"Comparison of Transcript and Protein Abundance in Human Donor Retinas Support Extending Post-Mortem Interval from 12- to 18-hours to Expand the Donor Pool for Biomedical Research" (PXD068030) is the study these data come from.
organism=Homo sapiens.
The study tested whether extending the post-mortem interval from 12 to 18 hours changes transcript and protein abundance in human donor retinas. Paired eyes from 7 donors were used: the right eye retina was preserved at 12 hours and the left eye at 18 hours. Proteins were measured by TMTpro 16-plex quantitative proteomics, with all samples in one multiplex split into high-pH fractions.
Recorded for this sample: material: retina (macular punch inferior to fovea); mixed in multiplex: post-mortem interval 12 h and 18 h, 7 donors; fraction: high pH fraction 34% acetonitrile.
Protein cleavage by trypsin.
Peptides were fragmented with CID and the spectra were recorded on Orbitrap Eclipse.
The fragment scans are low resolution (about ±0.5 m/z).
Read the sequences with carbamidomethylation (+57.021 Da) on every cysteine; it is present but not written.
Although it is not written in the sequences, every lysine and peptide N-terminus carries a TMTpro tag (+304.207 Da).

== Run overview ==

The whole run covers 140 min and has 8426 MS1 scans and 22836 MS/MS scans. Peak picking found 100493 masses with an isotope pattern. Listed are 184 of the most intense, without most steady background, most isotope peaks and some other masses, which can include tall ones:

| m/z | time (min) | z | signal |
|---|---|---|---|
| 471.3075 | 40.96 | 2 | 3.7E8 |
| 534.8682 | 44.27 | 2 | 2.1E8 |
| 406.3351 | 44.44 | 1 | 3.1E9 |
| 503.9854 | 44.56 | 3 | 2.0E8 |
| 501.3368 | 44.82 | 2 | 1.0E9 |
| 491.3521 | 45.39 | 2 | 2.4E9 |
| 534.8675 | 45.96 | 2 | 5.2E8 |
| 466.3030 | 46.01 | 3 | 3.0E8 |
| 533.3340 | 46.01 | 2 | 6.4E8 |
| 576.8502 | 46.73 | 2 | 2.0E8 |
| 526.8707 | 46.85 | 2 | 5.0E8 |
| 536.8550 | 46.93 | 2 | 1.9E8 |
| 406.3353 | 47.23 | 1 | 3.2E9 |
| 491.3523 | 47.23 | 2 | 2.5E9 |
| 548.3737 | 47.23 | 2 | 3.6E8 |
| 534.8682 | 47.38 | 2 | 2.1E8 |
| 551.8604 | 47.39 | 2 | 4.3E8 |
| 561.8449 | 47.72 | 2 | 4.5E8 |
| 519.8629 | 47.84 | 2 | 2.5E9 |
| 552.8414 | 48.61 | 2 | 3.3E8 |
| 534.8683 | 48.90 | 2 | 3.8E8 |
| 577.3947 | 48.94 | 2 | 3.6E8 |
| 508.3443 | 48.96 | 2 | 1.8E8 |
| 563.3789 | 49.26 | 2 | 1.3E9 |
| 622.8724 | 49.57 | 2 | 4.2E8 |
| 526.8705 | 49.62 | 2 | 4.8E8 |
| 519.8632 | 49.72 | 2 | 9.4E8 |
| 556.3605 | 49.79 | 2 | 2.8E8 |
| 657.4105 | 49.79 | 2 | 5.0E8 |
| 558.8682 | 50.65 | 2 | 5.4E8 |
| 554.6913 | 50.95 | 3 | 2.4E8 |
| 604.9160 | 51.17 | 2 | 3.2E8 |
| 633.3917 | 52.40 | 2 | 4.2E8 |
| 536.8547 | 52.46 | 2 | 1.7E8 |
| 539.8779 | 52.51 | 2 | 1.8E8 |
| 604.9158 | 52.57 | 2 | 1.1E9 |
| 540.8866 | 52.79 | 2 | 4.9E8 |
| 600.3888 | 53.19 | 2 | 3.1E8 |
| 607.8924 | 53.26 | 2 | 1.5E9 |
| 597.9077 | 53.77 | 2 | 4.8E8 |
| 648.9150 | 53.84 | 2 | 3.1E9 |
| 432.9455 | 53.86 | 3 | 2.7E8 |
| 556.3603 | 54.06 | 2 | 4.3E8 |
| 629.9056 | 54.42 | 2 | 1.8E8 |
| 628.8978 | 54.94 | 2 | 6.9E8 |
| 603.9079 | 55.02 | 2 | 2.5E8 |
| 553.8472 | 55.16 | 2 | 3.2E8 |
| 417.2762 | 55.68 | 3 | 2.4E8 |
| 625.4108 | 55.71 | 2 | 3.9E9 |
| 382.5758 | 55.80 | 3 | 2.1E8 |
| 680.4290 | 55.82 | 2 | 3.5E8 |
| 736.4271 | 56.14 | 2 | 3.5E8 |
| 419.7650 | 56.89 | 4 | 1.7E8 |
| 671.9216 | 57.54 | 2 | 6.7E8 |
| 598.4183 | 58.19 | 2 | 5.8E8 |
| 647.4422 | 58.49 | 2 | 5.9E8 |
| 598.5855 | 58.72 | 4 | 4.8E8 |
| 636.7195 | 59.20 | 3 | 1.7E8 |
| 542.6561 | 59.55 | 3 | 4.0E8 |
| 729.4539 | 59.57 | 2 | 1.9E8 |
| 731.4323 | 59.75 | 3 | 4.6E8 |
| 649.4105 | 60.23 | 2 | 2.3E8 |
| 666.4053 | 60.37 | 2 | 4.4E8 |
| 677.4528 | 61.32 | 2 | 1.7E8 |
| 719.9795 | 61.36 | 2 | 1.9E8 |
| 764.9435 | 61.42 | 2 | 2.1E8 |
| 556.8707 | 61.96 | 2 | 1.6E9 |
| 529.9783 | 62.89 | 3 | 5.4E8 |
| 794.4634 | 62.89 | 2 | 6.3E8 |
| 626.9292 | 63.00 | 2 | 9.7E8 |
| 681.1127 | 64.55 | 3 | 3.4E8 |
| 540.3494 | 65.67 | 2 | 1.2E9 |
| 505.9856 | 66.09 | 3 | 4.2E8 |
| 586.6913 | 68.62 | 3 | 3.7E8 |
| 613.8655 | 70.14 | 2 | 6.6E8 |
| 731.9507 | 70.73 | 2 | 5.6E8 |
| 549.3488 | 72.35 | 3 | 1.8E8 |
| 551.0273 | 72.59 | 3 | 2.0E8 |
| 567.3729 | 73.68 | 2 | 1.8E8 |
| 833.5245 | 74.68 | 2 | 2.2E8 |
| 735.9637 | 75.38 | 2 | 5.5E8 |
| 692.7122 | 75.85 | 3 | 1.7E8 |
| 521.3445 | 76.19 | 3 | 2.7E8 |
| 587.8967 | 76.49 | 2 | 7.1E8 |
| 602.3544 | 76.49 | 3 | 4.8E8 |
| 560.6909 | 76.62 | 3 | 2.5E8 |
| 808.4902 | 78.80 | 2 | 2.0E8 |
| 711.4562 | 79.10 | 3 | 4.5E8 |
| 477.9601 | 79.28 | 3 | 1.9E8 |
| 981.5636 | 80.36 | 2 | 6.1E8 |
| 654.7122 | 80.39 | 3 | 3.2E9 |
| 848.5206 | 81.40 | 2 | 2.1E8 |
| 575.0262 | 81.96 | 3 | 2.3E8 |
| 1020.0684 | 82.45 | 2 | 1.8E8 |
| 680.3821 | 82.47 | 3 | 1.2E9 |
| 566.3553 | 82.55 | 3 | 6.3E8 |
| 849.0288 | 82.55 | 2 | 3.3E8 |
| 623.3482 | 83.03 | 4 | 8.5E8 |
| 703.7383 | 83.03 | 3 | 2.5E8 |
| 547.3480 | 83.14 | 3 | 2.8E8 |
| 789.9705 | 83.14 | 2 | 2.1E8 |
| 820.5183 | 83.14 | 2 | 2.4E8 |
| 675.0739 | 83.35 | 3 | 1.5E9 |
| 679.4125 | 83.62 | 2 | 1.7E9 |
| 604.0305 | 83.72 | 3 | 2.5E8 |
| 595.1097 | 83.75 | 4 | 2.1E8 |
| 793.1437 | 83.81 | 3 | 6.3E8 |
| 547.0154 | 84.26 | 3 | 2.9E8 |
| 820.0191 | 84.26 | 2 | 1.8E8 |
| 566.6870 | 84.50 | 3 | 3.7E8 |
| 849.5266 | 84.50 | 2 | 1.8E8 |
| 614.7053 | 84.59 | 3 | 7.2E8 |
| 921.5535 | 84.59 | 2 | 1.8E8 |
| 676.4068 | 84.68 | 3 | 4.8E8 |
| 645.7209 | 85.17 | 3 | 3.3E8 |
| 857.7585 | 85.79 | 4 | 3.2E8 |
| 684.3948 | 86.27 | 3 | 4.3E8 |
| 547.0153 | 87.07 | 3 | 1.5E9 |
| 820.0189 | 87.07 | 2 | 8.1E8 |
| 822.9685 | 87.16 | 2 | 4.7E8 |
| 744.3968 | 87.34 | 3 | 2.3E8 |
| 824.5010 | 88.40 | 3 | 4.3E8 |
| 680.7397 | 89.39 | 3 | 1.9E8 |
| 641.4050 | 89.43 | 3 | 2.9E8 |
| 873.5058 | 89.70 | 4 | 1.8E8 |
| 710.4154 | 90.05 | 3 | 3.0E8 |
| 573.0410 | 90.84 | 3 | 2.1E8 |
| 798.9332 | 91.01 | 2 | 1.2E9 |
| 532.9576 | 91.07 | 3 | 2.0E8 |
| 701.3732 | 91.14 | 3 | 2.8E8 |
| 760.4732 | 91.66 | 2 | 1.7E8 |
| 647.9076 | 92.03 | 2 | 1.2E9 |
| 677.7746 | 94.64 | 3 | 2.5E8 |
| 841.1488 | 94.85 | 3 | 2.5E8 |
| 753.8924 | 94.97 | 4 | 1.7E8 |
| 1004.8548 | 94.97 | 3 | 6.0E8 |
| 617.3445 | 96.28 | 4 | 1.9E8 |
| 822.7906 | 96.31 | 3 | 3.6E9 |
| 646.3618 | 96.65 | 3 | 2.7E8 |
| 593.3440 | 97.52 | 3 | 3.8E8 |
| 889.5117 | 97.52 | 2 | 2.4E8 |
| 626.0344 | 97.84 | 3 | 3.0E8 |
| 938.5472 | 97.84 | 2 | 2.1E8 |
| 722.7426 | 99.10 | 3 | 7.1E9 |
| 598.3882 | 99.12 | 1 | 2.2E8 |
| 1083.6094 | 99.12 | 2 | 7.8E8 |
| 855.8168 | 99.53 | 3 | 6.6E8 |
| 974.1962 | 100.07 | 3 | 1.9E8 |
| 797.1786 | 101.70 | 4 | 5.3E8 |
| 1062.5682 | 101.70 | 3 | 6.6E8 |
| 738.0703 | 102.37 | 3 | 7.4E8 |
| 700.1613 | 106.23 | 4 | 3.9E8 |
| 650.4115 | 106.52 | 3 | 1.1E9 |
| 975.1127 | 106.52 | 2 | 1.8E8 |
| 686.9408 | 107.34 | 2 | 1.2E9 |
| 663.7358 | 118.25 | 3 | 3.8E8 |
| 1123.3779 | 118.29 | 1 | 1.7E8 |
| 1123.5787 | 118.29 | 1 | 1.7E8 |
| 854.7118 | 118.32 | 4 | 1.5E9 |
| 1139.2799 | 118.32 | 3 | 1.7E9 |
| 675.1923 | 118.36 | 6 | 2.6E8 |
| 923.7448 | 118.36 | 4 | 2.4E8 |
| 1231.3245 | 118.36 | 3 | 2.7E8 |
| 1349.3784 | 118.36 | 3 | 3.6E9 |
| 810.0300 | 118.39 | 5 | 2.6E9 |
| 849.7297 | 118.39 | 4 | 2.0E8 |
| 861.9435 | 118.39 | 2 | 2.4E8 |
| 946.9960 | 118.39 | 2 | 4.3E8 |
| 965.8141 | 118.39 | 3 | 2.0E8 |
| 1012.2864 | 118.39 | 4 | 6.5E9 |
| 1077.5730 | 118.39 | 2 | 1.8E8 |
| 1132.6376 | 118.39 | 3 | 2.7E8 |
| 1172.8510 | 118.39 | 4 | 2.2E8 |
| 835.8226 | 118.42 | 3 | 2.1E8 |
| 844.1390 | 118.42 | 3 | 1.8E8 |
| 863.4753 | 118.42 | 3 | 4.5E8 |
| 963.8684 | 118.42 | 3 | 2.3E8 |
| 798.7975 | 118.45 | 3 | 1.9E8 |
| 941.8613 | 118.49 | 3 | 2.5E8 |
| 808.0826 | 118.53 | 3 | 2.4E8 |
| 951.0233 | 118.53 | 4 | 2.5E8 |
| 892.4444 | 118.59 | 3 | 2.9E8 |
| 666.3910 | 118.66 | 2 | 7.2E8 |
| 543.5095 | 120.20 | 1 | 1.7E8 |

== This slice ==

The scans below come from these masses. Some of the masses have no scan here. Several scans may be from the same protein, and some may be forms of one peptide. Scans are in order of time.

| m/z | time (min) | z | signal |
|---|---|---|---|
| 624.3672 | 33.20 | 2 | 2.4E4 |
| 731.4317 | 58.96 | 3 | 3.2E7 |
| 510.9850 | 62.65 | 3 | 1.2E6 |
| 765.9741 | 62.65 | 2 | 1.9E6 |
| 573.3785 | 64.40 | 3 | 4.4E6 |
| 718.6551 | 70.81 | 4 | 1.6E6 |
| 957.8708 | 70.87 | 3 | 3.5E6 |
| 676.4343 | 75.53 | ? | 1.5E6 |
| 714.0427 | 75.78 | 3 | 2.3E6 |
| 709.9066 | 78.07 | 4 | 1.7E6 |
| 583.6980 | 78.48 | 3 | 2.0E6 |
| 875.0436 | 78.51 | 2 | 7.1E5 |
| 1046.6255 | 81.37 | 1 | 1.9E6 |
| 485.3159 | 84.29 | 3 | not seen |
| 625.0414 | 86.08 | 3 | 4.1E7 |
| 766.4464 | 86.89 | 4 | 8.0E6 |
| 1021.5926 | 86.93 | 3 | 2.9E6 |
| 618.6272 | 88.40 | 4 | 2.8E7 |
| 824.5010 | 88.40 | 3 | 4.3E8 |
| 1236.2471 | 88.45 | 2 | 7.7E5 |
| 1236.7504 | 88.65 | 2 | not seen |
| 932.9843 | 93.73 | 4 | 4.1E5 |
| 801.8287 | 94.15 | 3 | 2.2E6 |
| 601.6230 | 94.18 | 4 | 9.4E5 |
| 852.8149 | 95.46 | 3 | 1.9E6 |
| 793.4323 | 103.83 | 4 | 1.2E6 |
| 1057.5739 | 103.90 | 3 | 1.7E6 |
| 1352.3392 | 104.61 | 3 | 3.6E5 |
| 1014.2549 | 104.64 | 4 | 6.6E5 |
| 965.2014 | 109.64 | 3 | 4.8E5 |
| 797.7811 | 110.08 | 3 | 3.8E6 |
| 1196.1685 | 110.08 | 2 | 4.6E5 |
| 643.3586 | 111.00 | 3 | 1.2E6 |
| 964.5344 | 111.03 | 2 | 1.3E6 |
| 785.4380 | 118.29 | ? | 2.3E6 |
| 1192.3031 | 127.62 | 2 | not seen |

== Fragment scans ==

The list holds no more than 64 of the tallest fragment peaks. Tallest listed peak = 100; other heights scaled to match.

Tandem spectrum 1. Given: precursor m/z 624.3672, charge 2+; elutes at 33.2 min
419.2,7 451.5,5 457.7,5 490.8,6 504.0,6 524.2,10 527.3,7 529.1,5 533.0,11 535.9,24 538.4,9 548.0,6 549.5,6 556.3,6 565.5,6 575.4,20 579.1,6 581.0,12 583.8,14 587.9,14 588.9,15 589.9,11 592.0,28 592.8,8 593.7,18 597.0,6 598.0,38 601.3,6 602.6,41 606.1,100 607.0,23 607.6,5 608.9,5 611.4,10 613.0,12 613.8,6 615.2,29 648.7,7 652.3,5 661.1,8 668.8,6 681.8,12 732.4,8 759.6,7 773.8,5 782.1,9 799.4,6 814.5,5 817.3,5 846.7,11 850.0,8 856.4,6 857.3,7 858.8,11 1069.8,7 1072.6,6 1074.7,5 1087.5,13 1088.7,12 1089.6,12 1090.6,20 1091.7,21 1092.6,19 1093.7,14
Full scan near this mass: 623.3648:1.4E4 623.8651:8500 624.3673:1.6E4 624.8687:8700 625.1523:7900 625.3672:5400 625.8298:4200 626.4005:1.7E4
Best candidate: unassigned

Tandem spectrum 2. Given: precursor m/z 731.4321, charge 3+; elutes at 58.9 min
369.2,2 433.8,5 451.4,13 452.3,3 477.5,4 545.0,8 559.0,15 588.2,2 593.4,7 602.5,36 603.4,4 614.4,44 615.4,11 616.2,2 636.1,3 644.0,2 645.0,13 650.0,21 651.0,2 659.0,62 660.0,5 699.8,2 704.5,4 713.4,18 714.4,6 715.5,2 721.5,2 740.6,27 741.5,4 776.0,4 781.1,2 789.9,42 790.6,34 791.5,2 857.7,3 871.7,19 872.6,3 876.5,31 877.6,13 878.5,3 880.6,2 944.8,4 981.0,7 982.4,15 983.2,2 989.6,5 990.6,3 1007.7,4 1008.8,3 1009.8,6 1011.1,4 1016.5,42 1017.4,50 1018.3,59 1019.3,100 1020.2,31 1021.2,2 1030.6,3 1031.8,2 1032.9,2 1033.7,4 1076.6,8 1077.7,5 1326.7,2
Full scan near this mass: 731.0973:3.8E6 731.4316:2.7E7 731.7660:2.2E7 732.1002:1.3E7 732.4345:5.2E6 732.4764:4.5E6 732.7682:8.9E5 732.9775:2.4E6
Best candidate: KESYSIYVYK [0.99]
Ions assigned:
451.4,y1 +K
614.4,y2 +Y
713.4,y3 +V
876.5,y4 +Y
989.6,y5 +I
1076.6,y6 +S
1326.7,y8 +SY
433.8,b2(2+) +KE
477.5,b3(2+) +S
559.0,b4(2+) +Y
602.5,b5(2+) +S
659.0,b6(2+) +I
740.6,b7(2+) +Y
789.9,b8(2+) +V
871.7,b9(2+) +Y
593.4,b5-18(2+)
650.0,b6-18(2+)
452.3,y1 13C
615.4,y2 13C
714.4,y3 13C
877.6,y4 13C
990.6,y5 13C
1077.7,y6 13C

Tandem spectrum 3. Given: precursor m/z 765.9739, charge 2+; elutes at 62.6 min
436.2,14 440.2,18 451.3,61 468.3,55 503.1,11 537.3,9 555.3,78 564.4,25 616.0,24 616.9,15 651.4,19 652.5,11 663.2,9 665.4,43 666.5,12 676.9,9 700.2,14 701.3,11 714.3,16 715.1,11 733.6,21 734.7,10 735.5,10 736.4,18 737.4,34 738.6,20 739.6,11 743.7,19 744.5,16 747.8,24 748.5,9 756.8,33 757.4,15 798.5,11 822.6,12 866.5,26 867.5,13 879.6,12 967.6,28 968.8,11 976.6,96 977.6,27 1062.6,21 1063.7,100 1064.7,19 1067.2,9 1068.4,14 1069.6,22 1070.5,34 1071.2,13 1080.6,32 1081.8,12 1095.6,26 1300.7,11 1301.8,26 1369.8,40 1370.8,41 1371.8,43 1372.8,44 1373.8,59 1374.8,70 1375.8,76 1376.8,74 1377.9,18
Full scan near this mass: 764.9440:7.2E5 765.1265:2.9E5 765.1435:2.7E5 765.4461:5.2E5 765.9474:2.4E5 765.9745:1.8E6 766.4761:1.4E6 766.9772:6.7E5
Best candidate: YSPLTTLK [0.99]
Ions assigned:
451.3,y1 +K
564.4,y2 +L
665.4,y3 +T
879.6,y5 +LT
976.6,y6 +P
1063.7,y7 +S
468.3,b1 +Y
555.3,b2 +S
866.5,b5 +PLT
967.6,b6 +T
1080.6,b7 +L
537.3,b2-18
1062.6,b7-18
440.2,a1
756.8,p-18(2+)
666.5,y3 13C
867.5,b5 13C
977.6,y6 13C
1064.7,y7 13C
1081.8,b7 13C

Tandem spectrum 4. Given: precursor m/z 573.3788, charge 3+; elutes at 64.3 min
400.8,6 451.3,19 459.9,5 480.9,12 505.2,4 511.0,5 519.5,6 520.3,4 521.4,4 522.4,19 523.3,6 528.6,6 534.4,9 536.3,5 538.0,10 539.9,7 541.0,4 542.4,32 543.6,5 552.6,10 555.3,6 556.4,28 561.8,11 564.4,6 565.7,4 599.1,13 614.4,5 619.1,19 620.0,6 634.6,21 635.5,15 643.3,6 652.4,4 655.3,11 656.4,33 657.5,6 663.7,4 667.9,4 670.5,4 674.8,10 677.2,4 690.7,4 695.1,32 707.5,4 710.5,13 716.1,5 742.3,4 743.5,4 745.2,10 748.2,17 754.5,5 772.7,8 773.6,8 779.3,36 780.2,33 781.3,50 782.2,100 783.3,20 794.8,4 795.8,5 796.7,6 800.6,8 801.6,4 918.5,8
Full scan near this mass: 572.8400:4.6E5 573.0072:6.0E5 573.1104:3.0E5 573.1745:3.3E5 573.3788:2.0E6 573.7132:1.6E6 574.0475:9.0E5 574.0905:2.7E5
Best candidate: RLLLPGELAK [0.35]
Ions assigned:
451.3,y1 +K
522.4,y2 +A
918.5,y6
800.6,b4
542.4,b7(2+) +PGE
599.1,b8(2+) +L
634.6,b9(2+) +A
556.4,b2-18
523.3,y2 13C
801.6,b4 13C

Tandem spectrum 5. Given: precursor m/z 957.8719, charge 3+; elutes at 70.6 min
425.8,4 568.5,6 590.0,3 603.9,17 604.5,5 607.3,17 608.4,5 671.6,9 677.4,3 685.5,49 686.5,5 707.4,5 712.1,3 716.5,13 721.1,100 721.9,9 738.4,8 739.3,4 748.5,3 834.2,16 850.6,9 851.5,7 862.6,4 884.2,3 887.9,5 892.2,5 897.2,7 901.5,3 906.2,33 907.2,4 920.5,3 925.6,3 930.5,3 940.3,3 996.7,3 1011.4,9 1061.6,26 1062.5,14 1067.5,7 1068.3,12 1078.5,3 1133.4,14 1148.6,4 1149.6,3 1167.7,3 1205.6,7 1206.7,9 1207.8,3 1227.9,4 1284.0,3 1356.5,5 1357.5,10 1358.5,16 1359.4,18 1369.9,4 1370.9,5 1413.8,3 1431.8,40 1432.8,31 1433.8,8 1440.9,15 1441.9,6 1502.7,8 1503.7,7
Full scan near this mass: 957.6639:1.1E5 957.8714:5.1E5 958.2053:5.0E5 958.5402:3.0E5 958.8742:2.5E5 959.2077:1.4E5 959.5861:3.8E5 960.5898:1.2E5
Best candidate: LKPSTAYAPEGSPILMPAYTR [0.99]
Ions assigned:
607.3,y5
738.4,y6 +M
1061.6,y9 +PIL
1148.6,y10 +S
1205.6,y11 +G
1431.8,y13 +PE
716.5,y13(2+)
1502.7,y14 +A
1227.9,y20(2+)
850.6,b2 +LK
425.8,b2(2+)
568.5,b5(2+) +PST
1206.7,b6 +A
1369.9,b7 +Y
685.5,b7(2+)
1440.9,b8 +A
721.1,b8(2+)
834.2,b10(2+) +PE
862.6,b11(2+) +G
906.2,b12(2+) +S
1133.4,b16(2+)
707.4,y13-18(2+)
1011.4,b14(2+) or y19(2+)
608.4,y5 13C
739.3,y6 13C
1062.5,y9 13C
1149.6,y10 13C
1207.8,b6 13C
1370.9,b7 13C
1432.8,y13 13C
1441.9,b8 13C
1503.7,y14 13C

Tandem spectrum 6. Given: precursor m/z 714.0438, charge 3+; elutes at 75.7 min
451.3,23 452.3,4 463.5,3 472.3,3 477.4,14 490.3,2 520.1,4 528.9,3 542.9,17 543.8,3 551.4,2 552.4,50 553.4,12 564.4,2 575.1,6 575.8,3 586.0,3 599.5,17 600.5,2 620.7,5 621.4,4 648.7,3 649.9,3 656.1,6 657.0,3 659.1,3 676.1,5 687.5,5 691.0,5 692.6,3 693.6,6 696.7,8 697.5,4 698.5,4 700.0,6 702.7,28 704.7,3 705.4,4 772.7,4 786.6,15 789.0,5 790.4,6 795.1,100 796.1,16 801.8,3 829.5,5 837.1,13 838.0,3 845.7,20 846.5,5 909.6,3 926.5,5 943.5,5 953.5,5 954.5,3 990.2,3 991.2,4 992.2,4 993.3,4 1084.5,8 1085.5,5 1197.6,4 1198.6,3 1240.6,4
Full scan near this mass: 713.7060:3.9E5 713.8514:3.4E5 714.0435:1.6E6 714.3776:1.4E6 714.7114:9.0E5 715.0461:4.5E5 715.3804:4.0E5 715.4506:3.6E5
Best candidate: NAWNYMLNNYTK [0.99]
Ions assigned:
451.3,y1 +K
552.4,y2 +T
829.5,y4 +NY
943.5,y5 +N
528.9,y6(2+) +L
490.3,b2 +NA
790.4,b4 +WN
953.5,b5 +Y
477.4,b5(2+)
1084.5,b6 +M
542.9,b6(2+)
1197.6,b7 +L
599.5,b7(2+)
795.1,b10(2+) +NNY
845.7,b11(2+) +T
698.5,y3-17
926.5,y5-17
452.3,y1 13C
553.4,y2 13C
954.5,b5 13C
1085.5,b6 13C
1198.6,b7 13C

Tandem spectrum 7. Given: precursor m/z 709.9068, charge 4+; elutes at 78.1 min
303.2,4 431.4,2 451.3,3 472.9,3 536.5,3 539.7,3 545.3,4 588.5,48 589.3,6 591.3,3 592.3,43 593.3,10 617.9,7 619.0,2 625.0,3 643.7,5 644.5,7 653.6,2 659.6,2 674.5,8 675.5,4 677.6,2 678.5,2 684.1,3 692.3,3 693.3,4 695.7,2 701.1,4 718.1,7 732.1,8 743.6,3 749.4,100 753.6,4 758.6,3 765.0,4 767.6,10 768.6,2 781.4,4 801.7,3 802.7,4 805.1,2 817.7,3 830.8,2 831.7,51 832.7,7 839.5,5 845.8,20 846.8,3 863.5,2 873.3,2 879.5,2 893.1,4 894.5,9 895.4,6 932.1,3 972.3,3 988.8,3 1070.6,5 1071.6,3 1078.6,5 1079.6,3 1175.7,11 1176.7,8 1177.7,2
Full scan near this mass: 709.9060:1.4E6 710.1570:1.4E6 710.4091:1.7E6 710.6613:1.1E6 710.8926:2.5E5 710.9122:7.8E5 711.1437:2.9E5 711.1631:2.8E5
Best candidate: ATDLRPIYISVQPPSLHVLEQR [0.99]
Ions assigned:
303.2,y2 +QR
545.3,y4 +LE
644.5,y5 +V
781.4,y6 +H
894.5,y7 +L
1078.6,y9 +PS
1175.7,y10 +P
588.5,y10(2+)
988.8,y17(2+)
749.4,y19(3+) +LR
592.3,b3 +ATD
767.6,b11(2+)
831.7,b12(2+) +Q
972.3,b15(2+) +PPS
732.1,b17(3+) +LH
845.8,b20(3+) +VLE
593.3,b3 13C
895.4,y7 13C
1079.6,y9 13C
1176.7,y10 13C

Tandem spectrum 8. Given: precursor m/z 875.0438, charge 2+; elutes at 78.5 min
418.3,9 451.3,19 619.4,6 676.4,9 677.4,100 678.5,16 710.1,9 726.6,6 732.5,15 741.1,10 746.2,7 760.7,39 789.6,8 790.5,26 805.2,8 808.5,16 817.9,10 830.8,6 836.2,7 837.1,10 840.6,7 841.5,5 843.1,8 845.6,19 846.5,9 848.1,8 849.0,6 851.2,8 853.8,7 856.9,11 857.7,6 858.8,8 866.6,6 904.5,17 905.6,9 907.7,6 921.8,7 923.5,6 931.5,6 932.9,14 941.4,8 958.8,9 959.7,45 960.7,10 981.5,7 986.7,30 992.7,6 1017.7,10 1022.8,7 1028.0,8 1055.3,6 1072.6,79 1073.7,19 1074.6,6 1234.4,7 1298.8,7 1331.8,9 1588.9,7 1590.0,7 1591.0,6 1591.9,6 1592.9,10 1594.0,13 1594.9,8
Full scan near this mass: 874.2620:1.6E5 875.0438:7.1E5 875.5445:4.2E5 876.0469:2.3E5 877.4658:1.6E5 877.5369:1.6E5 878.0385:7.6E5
Best candidate: LNSLLNIPEK [0.99]
Ions assigned:
451.3,y1 +K
677.4,y3 +PE
790.5,y4 +I
904.5,y5 +N
1017.7,y6 +L
1331.8,y9 +NSL
418.3,b1 +L
619.4,b3 +NS
732.5,b4 +L
845.6,b5 +L
959.7,b6 +N
1072.6,b7 +I
1298.8,b9 +PE
931.5,a6
678.5,y3 13C
846.5,b5 13C
905.6,y5 13C
960.7,b6 13C
1073.7,b7 13C

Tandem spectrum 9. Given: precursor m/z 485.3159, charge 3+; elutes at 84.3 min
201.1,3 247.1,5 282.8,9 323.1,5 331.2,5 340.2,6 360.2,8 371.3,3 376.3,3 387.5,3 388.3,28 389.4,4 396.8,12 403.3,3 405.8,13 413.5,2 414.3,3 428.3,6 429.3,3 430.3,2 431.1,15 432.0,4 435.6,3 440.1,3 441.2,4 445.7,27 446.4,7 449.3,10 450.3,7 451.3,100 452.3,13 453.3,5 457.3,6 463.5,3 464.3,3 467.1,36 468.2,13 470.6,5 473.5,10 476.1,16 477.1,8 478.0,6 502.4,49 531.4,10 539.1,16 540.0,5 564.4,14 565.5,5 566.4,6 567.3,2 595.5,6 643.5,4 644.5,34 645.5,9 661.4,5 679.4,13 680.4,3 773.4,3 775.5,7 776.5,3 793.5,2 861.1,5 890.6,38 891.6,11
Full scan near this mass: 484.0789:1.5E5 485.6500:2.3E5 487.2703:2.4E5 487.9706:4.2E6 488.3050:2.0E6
Best candidate: LILMDLK [0.80]
Ions assigned:
451.3,y1 +K
564.4,y2 +L
282.8,y2(2+)
679.4,y3 +D
405.8,y4(2+) +M
531.4,b2 +LI
644.5,b3 +L
775.5,b4 +M
388.3,b4(2+)
890.6,b5 +D
445.7,b5(2+)
502.4,b6(2+) +L
661.4,y3-18
396.8,y4-18(2+)
452.3,y1 13C
565.5,y2 13C
645.5,b3 13C
680.4,y3 13C
776.5,b4 13C
891.6,b5 13C

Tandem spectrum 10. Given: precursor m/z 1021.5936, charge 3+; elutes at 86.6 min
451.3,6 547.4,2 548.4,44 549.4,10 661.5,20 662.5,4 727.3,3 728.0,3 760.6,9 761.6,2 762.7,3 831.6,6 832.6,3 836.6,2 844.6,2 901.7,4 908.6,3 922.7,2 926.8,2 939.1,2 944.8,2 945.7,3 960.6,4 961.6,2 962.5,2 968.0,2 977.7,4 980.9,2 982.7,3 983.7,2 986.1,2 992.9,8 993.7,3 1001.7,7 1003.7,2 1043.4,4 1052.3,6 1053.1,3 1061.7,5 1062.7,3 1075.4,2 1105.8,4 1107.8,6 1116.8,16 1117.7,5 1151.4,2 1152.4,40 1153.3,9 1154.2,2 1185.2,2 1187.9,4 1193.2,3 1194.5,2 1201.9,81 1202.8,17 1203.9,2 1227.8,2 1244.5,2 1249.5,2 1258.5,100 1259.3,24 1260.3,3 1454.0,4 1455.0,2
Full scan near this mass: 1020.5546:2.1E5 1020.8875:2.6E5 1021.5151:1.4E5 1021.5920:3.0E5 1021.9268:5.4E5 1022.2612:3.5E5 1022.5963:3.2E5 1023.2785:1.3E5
Best candidate: VKPEYLDAYNSLTEAVLPK [0.99]
Ions assigned:
451.3,y1 +K
548.4,y2 +P
661.5,y3 +L
760.6,y4 +V
831.6,y5 +A
960.6,y6 +E
1061.7,y7 +T
836.6,b2 +VK
1454.0,b7
844.6,b9(2+) +AY
901.7,b10(2+) +N
1052.3,b13(2+) +SLT
1116.8,b14(2+) +E
1152.4,b15(2+) +A
1201.9,b16(2+) +V
1258.5,b17(2+) +L
549.4,y2 13C
662.5,y3 13C
761.6,y4 13C
832.6,y5 13C
961.6,y6 13C
1455.0,b7 13C

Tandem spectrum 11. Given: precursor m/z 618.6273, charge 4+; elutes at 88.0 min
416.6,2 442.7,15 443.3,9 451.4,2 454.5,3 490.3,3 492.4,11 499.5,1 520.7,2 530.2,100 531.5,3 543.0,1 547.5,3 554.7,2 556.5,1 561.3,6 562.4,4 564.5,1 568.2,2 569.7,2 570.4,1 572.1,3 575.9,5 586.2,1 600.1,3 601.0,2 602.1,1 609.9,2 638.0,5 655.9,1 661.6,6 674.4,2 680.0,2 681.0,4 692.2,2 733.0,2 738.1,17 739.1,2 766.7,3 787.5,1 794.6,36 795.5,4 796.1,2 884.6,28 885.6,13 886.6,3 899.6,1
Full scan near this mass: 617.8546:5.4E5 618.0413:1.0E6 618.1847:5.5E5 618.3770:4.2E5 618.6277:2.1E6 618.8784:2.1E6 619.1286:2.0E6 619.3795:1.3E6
Best candidate: KEGGLGPLNIPLLADVTR [0.99]
Ions assigned:
490.3,y4
561.3,y5 +A
674.4,y6 +L
884.6,y8 +PL
442.7,y8(2+)
661.6,y12(2+)
575.9,b6(2+)
738.1,b9(2+) +PLN
794.6,b10(2+) +I
885.6,y8 13C

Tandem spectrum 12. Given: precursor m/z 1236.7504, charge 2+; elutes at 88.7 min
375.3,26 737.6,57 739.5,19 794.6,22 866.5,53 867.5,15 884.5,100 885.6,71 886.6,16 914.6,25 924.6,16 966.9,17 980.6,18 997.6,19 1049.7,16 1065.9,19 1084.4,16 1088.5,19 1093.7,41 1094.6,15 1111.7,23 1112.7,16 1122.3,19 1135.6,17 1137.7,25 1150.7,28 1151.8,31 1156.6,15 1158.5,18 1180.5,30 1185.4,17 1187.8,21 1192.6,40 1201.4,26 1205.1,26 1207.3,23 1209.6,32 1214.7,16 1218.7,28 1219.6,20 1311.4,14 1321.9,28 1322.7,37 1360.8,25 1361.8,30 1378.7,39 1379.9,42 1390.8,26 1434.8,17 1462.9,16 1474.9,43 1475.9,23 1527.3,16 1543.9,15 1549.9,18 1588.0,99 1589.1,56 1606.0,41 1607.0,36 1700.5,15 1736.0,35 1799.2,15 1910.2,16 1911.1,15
Best candidate: KEGGLGPLNIPLLADVTR isolated at M+1 [0.80]; else KEGGLGPLN(deam)IPLLADVTR [0.15]
The 1 Da shift has two readings: isotope or deamidation.
Ions assigned (first sequence):
375.3,y3 +VTR
884.5,y8
997.6,y9 +I
1111.7,y10 +N
1321.9,y12 +PL
1378.7,y13 +G
1606.0,y16 +GGL
737.6,b1 +K
866.5,b2 +E
980.6,b4 +GG
1093.7,b5 +L
1150.7,b6 +G
1474.9,b9 +PLN
1588.0,b10 +I
1361.8,y13-17
794.6,b10(2+) or y16-18(2+)
1360.8,b8 or y13-18
885.6,y8 13C
1112.7,y10 13C
1475.9,b9 13C
1589.1,b10 13C
1607.0,y16 13C

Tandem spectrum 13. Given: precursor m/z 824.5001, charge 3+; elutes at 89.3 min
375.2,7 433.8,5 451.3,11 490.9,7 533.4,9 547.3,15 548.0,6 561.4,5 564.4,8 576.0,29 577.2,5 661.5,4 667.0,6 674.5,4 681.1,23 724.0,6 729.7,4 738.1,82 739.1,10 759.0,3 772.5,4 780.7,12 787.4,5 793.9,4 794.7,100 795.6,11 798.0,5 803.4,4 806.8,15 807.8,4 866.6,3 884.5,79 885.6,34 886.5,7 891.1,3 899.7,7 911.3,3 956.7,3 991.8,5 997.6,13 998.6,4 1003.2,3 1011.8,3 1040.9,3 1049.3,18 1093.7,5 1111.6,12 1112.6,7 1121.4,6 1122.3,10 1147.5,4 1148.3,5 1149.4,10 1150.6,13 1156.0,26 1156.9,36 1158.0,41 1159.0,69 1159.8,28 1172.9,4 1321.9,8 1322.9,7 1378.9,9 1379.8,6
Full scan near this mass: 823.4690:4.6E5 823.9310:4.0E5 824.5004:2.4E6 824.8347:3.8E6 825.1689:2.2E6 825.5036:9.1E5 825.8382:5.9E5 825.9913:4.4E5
Same neutral mass as scan 11, at another charge. Recurring here: scan 11's b6(2+), b9(2+), b10(2+), y5, y6, y8 and y12(2+).
Best candidate: KEGGLGPLNIPLLADVTR [0.99]
Ions assigned:
375.2,y3 +VTR
561.4,y5 +AD
674.5,y6 +L
787.4,y7 +L
884.5,y8 +P
997.6,y9 +I
1111.6,y10 +N
1321.9,y12 +PL
661.5,y12(2+)
1378.9,y13 +G
866.6,b2 +KE
1093.7,b5 +GGL
1150.6,b6 +G
576.0,b6(2+)
738.1,b9(2+) +PLN
794.7,b10(2+) +I
899.7,b12(2+) +PL
991.8,b14(2+) +LA
1049.3,b15(2+) +D
1149.4,b17(2+) +VT
547.3,b5(2+) or y10-18(2+)
681.1,b8(2+) or y13-18(2+)
885.6,y8 13C
998.6,y9 13C
1112.6,y10 13C
1322.9,y12 13C
1379.8,y13 13C

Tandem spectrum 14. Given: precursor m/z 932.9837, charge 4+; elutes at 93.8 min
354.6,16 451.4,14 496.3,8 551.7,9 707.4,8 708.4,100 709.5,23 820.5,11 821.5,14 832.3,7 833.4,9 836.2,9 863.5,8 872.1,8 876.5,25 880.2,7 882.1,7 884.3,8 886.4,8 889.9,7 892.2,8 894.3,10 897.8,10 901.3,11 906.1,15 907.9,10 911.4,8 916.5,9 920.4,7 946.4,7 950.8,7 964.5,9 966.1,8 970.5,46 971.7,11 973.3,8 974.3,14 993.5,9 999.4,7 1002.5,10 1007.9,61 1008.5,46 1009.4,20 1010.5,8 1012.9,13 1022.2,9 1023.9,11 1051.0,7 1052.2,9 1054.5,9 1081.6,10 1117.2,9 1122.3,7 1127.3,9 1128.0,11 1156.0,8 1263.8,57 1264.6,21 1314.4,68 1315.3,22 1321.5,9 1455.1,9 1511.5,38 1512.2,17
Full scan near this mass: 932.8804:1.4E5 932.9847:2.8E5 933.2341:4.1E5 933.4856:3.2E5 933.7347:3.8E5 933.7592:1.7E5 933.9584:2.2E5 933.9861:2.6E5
Best candidate: GCSNEPYFGSLTALVCQHSITPLALPCK [0.90]
Ions assigned:
451.4,y1 +K
708.4,y3 +PC
821.5,y4 +L
964.5,y14(2+)
901.3,b14(2+)
950.8,b15(2+) +V
1263.8,b20(2+)
1314.4,b21(2+) +T
1455.1,b24(2+) +PLA
1511.5,b25(2+) +L
1022.2,b16-18(2+)
709.5,y3 13C

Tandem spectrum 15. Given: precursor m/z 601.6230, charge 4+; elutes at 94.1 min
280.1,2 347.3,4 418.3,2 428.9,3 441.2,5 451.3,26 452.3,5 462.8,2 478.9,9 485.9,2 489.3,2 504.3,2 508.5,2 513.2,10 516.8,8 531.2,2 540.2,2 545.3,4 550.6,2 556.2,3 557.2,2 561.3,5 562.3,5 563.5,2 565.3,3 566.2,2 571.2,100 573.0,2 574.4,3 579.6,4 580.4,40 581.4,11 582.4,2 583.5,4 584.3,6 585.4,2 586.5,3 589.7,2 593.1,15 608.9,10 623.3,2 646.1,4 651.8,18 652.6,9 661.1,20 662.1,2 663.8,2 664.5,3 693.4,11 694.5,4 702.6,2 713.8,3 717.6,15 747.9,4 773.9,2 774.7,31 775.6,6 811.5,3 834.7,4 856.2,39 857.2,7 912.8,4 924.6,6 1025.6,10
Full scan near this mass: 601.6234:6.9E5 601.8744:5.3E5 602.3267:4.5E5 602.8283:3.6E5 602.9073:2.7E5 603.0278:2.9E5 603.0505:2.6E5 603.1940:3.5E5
Best candidate: ILKEDILNYLEK [0.99]
Ions assigned:
451.3,y1 +K
580.4,y2 +E
693.4,y3 +L
418.3,b1 +I
661.1,b6(2+)
717.6,b7(2+) +L
774.7,b8(2+) +N
856.2,b9(2+) +Y
912.8,b10(2+) +L
452.3,y1 13C
581.4,y2 13C
694.5,y3 13C

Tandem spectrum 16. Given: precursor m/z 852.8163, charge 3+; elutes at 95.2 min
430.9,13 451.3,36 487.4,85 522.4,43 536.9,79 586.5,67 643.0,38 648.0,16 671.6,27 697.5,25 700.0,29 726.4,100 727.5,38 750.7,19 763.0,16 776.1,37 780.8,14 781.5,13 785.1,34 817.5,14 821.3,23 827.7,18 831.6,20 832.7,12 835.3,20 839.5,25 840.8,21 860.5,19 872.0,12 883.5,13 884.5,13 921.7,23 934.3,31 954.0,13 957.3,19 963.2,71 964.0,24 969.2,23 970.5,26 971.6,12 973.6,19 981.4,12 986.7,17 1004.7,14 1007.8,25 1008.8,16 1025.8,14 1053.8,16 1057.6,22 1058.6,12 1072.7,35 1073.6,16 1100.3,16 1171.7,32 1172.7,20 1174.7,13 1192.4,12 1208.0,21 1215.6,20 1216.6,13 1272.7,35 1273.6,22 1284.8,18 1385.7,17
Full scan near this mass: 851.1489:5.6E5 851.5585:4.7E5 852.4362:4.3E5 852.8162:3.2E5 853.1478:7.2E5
Best candidate: QLAENLVVIGGTSMLPGFLHR [0.99]
Ions assigned:
726.4,y6
839.5,y7 +L
970.5,y8 +M
1057.6,y9 +S
1215.6,y11 +GT
1272.7,y12 +G
1385.7,y13 +I
860.5,b5
973.6,b6 +L
487.4,b6(2+)
1072.7,b7 +V
536.9,b7(2+)
1171.7,b8 +V
586.5,b8(2+)
1284.8,b9 +I
643.0,b9(2+)
671.6,b10(2+) +G
700.0,b11(2+) +G
750.7,b12(2+) +T
785.1,b13-18(2+)
727.5,y6 13C
971.6,y8 13C
1058.6,y9 13C
1073.6,b7 13C
1172.7,b8 13C
1216.6,y11 13C
1273.6,y12 13C

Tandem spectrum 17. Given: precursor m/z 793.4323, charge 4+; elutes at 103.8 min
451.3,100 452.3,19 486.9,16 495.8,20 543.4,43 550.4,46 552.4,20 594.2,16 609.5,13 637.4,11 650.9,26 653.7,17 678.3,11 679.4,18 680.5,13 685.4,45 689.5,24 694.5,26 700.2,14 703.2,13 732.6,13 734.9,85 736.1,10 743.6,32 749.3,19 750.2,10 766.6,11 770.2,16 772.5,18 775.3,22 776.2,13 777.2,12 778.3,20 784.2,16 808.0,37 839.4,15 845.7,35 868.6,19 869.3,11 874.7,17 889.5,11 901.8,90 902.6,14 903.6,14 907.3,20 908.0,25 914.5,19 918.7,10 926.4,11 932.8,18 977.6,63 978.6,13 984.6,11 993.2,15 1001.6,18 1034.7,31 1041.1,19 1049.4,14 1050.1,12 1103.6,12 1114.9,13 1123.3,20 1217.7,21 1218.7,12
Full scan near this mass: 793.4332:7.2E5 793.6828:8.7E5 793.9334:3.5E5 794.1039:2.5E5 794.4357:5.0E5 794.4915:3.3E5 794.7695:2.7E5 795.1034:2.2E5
Best candidate: ALLTWTLNPQIDNEALFSCEVK [0.99]
Ions assigned:
451.3,y1 +K
550.4,y2 +V
679.4,y3 +E
839.4,y4 +C
926.4,y5 +S
977.6,y14(2+)
1034.7,y15(2+) +N
889.5,b5
1103.6,b7 +TL
1217.7,b8 +N
993.2,b15(2+)
1123.3,b17(2+) +LF
685.4,b4-18
452.3,y1 13C
1218.7,b8 13C

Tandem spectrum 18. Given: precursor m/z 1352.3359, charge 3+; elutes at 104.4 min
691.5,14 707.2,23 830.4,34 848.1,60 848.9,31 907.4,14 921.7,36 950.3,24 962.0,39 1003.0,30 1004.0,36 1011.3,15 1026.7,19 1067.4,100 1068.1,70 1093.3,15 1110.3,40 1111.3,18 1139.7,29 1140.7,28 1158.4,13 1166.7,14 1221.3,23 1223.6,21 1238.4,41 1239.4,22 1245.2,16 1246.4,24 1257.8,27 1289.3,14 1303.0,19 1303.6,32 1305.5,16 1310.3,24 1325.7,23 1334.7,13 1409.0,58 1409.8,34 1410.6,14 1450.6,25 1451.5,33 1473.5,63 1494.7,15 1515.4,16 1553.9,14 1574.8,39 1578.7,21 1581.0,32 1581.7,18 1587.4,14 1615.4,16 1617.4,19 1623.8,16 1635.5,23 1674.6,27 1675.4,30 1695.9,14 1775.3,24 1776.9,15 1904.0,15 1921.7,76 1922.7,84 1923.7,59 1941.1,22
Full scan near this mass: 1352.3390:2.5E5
Best candidate: HLFQPVINQVVDFYQ(deam)PTCIVLQCGADSLGCDR [0.30]; else HLFQPVINQVVDFYQPTCIVLQ(deam)CGADSLGCDR [0.20]; else HLFQPVIN(deam)QVVDFYQPTCIVLQCGADSLGCDR [0.15]; else HLFQPVINQ(deam)VVDFYQPTCIVLQCGADSLGCDR [0.05]
The site of the modification is ambiguous.
Ions assigned (first sequence):
707.2,y6
950.3,y9 +GAD
1110.3,y10 +C
1238.4,y11 +Q
1450.6,y13 +VL
1921.7,y17
1515.4,y26(2+)
830.4,b4
1026.7,b6 +PV
1139.7,b7 +I
691.5,b9(2+) +NQ
848.1,b12(2+) +VVD
921.7,b13(2+) +F
1003.0,b14(2+) +Y
1067.4,b15(2+) +Q(deam)
1166.7,b17(2+) +PT
1246.4,b18(2+) +C
1303.6,b19(2+) +I
1409.0,b21(2+) +VL
1473.5,b22(2+) +Q
1617.4,b25(2+) +CGA
1674.6,b26(2+) +D
1775.3,b28(2+) +SL
1941.1,b31(2+) +GCD
1093.3,y10-17
1221.3,y11-17
1111.3,y10 13C
1239.4,y11 13C
1922.7,y17 13C

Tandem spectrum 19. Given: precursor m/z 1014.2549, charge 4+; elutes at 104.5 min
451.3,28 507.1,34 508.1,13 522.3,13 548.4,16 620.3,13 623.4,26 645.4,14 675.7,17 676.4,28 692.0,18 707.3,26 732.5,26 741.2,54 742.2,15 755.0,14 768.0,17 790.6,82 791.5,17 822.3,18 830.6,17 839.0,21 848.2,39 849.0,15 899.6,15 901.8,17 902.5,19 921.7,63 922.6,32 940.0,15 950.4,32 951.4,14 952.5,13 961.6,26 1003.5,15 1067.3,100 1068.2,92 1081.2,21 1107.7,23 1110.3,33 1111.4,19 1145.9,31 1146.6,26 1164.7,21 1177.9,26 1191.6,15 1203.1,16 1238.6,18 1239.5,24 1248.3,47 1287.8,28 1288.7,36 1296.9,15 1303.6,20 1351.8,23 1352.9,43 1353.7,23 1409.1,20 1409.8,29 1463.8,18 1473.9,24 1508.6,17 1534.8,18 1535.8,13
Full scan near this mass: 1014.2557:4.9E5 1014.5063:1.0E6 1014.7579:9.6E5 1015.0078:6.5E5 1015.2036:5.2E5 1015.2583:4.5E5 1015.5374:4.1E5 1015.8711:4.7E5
Best candidate: HLFQPVINQVVDFYQPTCIVLQCGADSLGCDR [0.90]
Ions assigned:
507.1,y4
620.3,y5 +L
707.3,y6 +S
822.3,y7 +D
950.4,y9 +GA
1110.3,y10 +C
1238.6,y11 +Q
676.4,y12(2+) +L
961.6,y17(2+)
1287.8,y22(2+)
830.6,b4
741.2,b10(2+)
790.6,b11(2+) +V
848.2,b12(2+) +D
921.7,b13(2+) +F
1067.3,b15(2+) +YQ
1409.1,b21(2+)
1463.8,b10-17 or b22-18(2+)
508.1,y4 13C
951.4,y9 13C
1111.4,y10 13C

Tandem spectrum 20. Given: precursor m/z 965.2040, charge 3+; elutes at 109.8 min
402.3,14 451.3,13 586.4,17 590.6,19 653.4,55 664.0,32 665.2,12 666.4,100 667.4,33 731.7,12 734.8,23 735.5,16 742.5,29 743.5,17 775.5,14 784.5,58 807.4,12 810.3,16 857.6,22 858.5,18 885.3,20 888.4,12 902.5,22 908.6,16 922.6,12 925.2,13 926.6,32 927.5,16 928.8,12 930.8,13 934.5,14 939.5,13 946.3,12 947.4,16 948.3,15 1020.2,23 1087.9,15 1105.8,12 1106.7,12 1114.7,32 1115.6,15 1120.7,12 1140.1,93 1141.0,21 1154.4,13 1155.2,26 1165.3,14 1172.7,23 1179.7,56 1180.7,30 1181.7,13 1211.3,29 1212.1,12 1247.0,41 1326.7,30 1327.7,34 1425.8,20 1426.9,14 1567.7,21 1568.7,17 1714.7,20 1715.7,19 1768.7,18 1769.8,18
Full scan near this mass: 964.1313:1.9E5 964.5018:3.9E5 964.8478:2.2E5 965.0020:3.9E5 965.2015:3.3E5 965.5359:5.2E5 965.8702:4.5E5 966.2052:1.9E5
Best candidate: TFIPGQGN(deam)NAYVFPGVALGVIAGGIR [0.70]; else TFIPGQGNN(deam)AYVFPGVALGVIAGGIR [0.10]; else TFIPGQ(deam)GNNAYVFPGVALGVIAGGIR [0.05]
The site of the modification is ambiguous.
Ions assigned (first sequence):
402.3,y4
586.4,y6 +IA
742.5,y8 +GV
926.6,y10 +AL
1179.7,y13 +PGV
590.6,y13(2+)
1326.7,y14 +F
664.0,y14(2+)
1425.8,y15 +V
1114.7,y23(2+)
666.4,b3 +TFI
653.4,b10(2+)
1567.7,b12 +YV
784.5,b12(2+)
1714.7,b13 +F
1020.2,b17(2+)
1211.3,b21(2+)
1247.0,b22(2+) +A
908.6,y10-18
667.4,b3 13C
743.5,y8 13C
927.5,y10 13C
1180.7,y13 13C
1426.9,y15 13C
1568.7,b12 13C
1715.7,b13 13C

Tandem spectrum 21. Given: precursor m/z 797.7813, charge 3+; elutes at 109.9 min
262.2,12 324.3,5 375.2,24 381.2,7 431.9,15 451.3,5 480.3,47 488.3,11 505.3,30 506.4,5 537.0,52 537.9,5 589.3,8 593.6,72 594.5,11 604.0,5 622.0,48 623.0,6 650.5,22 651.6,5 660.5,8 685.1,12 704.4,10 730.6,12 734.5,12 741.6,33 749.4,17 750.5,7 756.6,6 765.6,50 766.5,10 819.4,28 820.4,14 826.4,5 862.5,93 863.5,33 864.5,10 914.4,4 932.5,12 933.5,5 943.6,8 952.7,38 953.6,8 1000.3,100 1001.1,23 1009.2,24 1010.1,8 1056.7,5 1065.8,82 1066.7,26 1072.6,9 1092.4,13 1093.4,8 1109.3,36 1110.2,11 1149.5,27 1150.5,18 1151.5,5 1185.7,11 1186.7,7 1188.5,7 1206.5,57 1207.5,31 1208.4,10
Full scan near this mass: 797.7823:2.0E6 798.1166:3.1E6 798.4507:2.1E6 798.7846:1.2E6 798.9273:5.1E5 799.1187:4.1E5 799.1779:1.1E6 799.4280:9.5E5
Best candidate: TVPFLPLLGGCIDDTILSR [0.99]
Ions assigned:
262.2,y2 +SR
375.2,y3 +L
488.3,y4 +I
589.3,y5 +T
704.4,y6 +D
819.4,y7 +D
932.5,y8 +I
1092.4,y9 +C
1149.5,y10 +G
1206.5,y11 +G
604.0,y11(2+)
660.5,y12(2+) +L
765.6,y14(2+) +PL
505.3,b2 +TV
749.4,b4 +PF
862.5,b5 +L
431.9,b5(2+)
480.3,b6(2+) +P
1072.6,b7 +L
537.0,b7(2+)
1185.7,b8 +L
593.6,b8(2+)
622.0,b9(2+) +G
650.5,b10(2+) +G
730.6,b11(2+) +C
952.7,b15(2+)
1009.2,b16(2+) +I
1065.8,b17(2+) +L
1109.3,b18(2+) +S
914.4,y8-18
1188.5,y11-18
756.6,y14-18(2+)
943.6,b15-18(2+)
1000.3,b16-18(2+)
1056.7,b17-18(2+)
506.4,b2 13C
750.5,b4 13C
820.4,y7 13C
863.5,b5 13C
933.5,y8 13C
1093.4,y9 13C
1150.5,y10 13C
1186.7,b8 13C
1207.5,y11 13C

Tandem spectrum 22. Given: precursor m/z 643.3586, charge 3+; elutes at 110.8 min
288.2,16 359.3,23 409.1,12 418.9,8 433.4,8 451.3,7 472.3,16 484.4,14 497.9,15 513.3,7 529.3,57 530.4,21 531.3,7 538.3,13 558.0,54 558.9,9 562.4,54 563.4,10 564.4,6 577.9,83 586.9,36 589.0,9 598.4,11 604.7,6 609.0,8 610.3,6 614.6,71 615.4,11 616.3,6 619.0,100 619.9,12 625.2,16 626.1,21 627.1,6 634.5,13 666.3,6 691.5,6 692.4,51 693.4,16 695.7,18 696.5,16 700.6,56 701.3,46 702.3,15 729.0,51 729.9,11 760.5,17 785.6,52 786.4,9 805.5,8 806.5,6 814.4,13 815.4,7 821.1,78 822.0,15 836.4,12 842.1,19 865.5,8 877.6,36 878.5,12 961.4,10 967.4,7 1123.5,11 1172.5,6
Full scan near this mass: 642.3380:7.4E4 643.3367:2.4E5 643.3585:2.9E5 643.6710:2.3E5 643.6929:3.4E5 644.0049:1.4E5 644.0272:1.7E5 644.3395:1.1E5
Best candidate: WGFGLEELYGLALR [0.90]
Ions assigned:
288.2,y2 +LR
359.3,y3 +A
472.3,y4 +L
529.3,y5 +G
692.4,y6 +Y
805.5,y7 +L
589.0,y10(2+) +LEE
865.5,b5
497.9,b6(2+) +E
1123.5,b7 +E
562.4,b7(2+)
619.0,b8(2+) +L
700.6,b9(2+) +Y
729.0,b10(2+) +G
785.6,b11(2+) +L
821.1,b12(2+) +A
877.6,b13(2+) +L
693.4,y6 13C

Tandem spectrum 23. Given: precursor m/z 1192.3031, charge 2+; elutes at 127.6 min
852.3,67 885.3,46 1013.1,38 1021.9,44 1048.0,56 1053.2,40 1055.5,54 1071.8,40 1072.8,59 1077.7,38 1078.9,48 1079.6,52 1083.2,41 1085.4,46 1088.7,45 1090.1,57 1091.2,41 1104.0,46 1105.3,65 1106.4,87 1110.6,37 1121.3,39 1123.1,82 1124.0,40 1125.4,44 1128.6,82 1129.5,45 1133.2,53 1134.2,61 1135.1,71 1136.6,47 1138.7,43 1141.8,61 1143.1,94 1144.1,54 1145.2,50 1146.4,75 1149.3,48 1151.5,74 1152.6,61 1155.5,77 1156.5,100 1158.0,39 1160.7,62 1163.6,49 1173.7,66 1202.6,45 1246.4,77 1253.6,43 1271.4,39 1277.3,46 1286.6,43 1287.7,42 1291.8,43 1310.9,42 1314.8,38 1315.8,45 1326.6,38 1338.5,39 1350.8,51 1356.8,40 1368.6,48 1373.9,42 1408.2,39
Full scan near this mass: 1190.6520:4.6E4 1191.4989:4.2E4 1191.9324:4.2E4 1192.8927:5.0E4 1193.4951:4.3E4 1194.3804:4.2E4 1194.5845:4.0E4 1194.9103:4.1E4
Best candidate: unassigned

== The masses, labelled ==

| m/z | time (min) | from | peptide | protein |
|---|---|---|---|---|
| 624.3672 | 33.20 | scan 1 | unlabelled | - |
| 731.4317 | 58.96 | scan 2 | KESYSIYVYK | H2BC26 (or a close relative) |
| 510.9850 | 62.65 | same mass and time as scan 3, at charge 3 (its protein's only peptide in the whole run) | YSPLTTLK | RDH8 (rests on one peptide) |
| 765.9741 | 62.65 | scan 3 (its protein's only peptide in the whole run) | YSPLTTLK | RDH8 (rests on one peptide) |
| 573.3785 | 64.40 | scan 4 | RLLLPGELAK (only a guess) | H2BC26 (or a close relative), if the peptide is right |
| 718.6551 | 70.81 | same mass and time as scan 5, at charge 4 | LKPSTAYAPEGSPILMPAYTR | FAHD1 |
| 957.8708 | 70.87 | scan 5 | LKPSTAYAPEGSPILMPAYTR | FAHD1 |
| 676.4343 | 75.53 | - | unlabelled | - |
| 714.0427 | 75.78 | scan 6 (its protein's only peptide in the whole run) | NAWNYMLNNYTK | MSMO1 (rests on one peptide) |
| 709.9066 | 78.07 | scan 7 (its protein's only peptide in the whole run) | ATDLRPIYISVQPPSLHVLEQR | GUK1 (rests on one peptide) |
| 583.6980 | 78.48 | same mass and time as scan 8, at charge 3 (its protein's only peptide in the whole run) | LNSLLNIPEK | C1GALT1C1 (rests on one peptide) |
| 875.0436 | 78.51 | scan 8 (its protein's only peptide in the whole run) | LNSLLNIPEK | C1GALT1C1 (rests on one peptide) |
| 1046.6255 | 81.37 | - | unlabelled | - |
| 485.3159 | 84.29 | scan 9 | LILMDLK (uncertain) | - |
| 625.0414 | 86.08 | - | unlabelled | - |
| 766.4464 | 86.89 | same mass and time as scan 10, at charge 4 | VKPEYLDAYNSLTEAVLPK | NIPSNAP1 |
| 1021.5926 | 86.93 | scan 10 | VKPEYLDAYNSLTEAVLPK | NIPSNAP1 |
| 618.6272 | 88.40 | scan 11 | KEGGLGPLNIPLLADVTR | PRDX2 |
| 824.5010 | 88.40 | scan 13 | KEGGLGPLNIPLLADVTR | PRDX2 |
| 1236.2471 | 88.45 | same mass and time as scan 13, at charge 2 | KEGGLGPLNIPLLADVTR | PRDX2 |
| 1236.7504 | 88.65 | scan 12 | KEGGLGPLNIPLLADVTR isolated at M+1 (uncertain) | PRDX2 |
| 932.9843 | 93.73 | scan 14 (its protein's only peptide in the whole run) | GCSNEPYFGSLTALVCQHSITPLALPCK | TNS3 (rests on one peptide) |
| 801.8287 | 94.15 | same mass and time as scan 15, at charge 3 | ILKEDILNYLEK | DBT |
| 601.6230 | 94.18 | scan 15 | ILKEDILNYLEK | DBT |
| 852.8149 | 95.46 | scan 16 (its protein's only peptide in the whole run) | QLAENLVVIGGTSMLPGFLHR | ACTR10 (rests on one peptide) |
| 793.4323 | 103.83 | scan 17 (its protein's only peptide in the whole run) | ALLTWTLNPQIDNEALFSCEVK | IGSF21 (rests on one peptide) |
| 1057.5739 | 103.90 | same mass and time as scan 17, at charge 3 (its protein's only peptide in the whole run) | ALLTWTLNPQIDNEALFSCEVK | IGSF21 (rests on one peptide) |
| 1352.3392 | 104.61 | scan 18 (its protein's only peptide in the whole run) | HLFQPVINQVVDFYQ(deam)PTCIVLQCGADSLGCDR (only a guess) | HDAC3, if the peptide is right (rests on one peptide) |
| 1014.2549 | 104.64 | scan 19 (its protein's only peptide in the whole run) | HLFQPVINQVVDFYQPTCIVLQCGADSLGCDR | HDAC3 (rests on one peptide) |
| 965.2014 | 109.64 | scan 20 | TFIPGQGN(deam)NAYVFPGVALGVIAGGIR (site uncertain) | ME3 |
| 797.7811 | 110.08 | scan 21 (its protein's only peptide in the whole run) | TVPFLPLLGGCIDDTILSR | MRPL10 (rests on one peptide) |
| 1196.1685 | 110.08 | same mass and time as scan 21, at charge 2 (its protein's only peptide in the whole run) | TVPFLPLLGGCIDDTILSR | MRPL10 (rests on one peptide) |
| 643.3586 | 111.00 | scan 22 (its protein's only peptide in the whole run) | WGFGLEELYGLALR | ACBD3 (rests on one peptide) |
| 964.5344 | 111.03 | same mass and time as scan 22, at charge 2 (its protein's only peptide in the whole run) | WGFGLEELYGLALR | ACBD3 (rests on one peptide) |
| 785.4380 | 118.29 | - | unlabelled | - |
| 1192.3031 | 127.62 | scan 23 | unlabelled | - |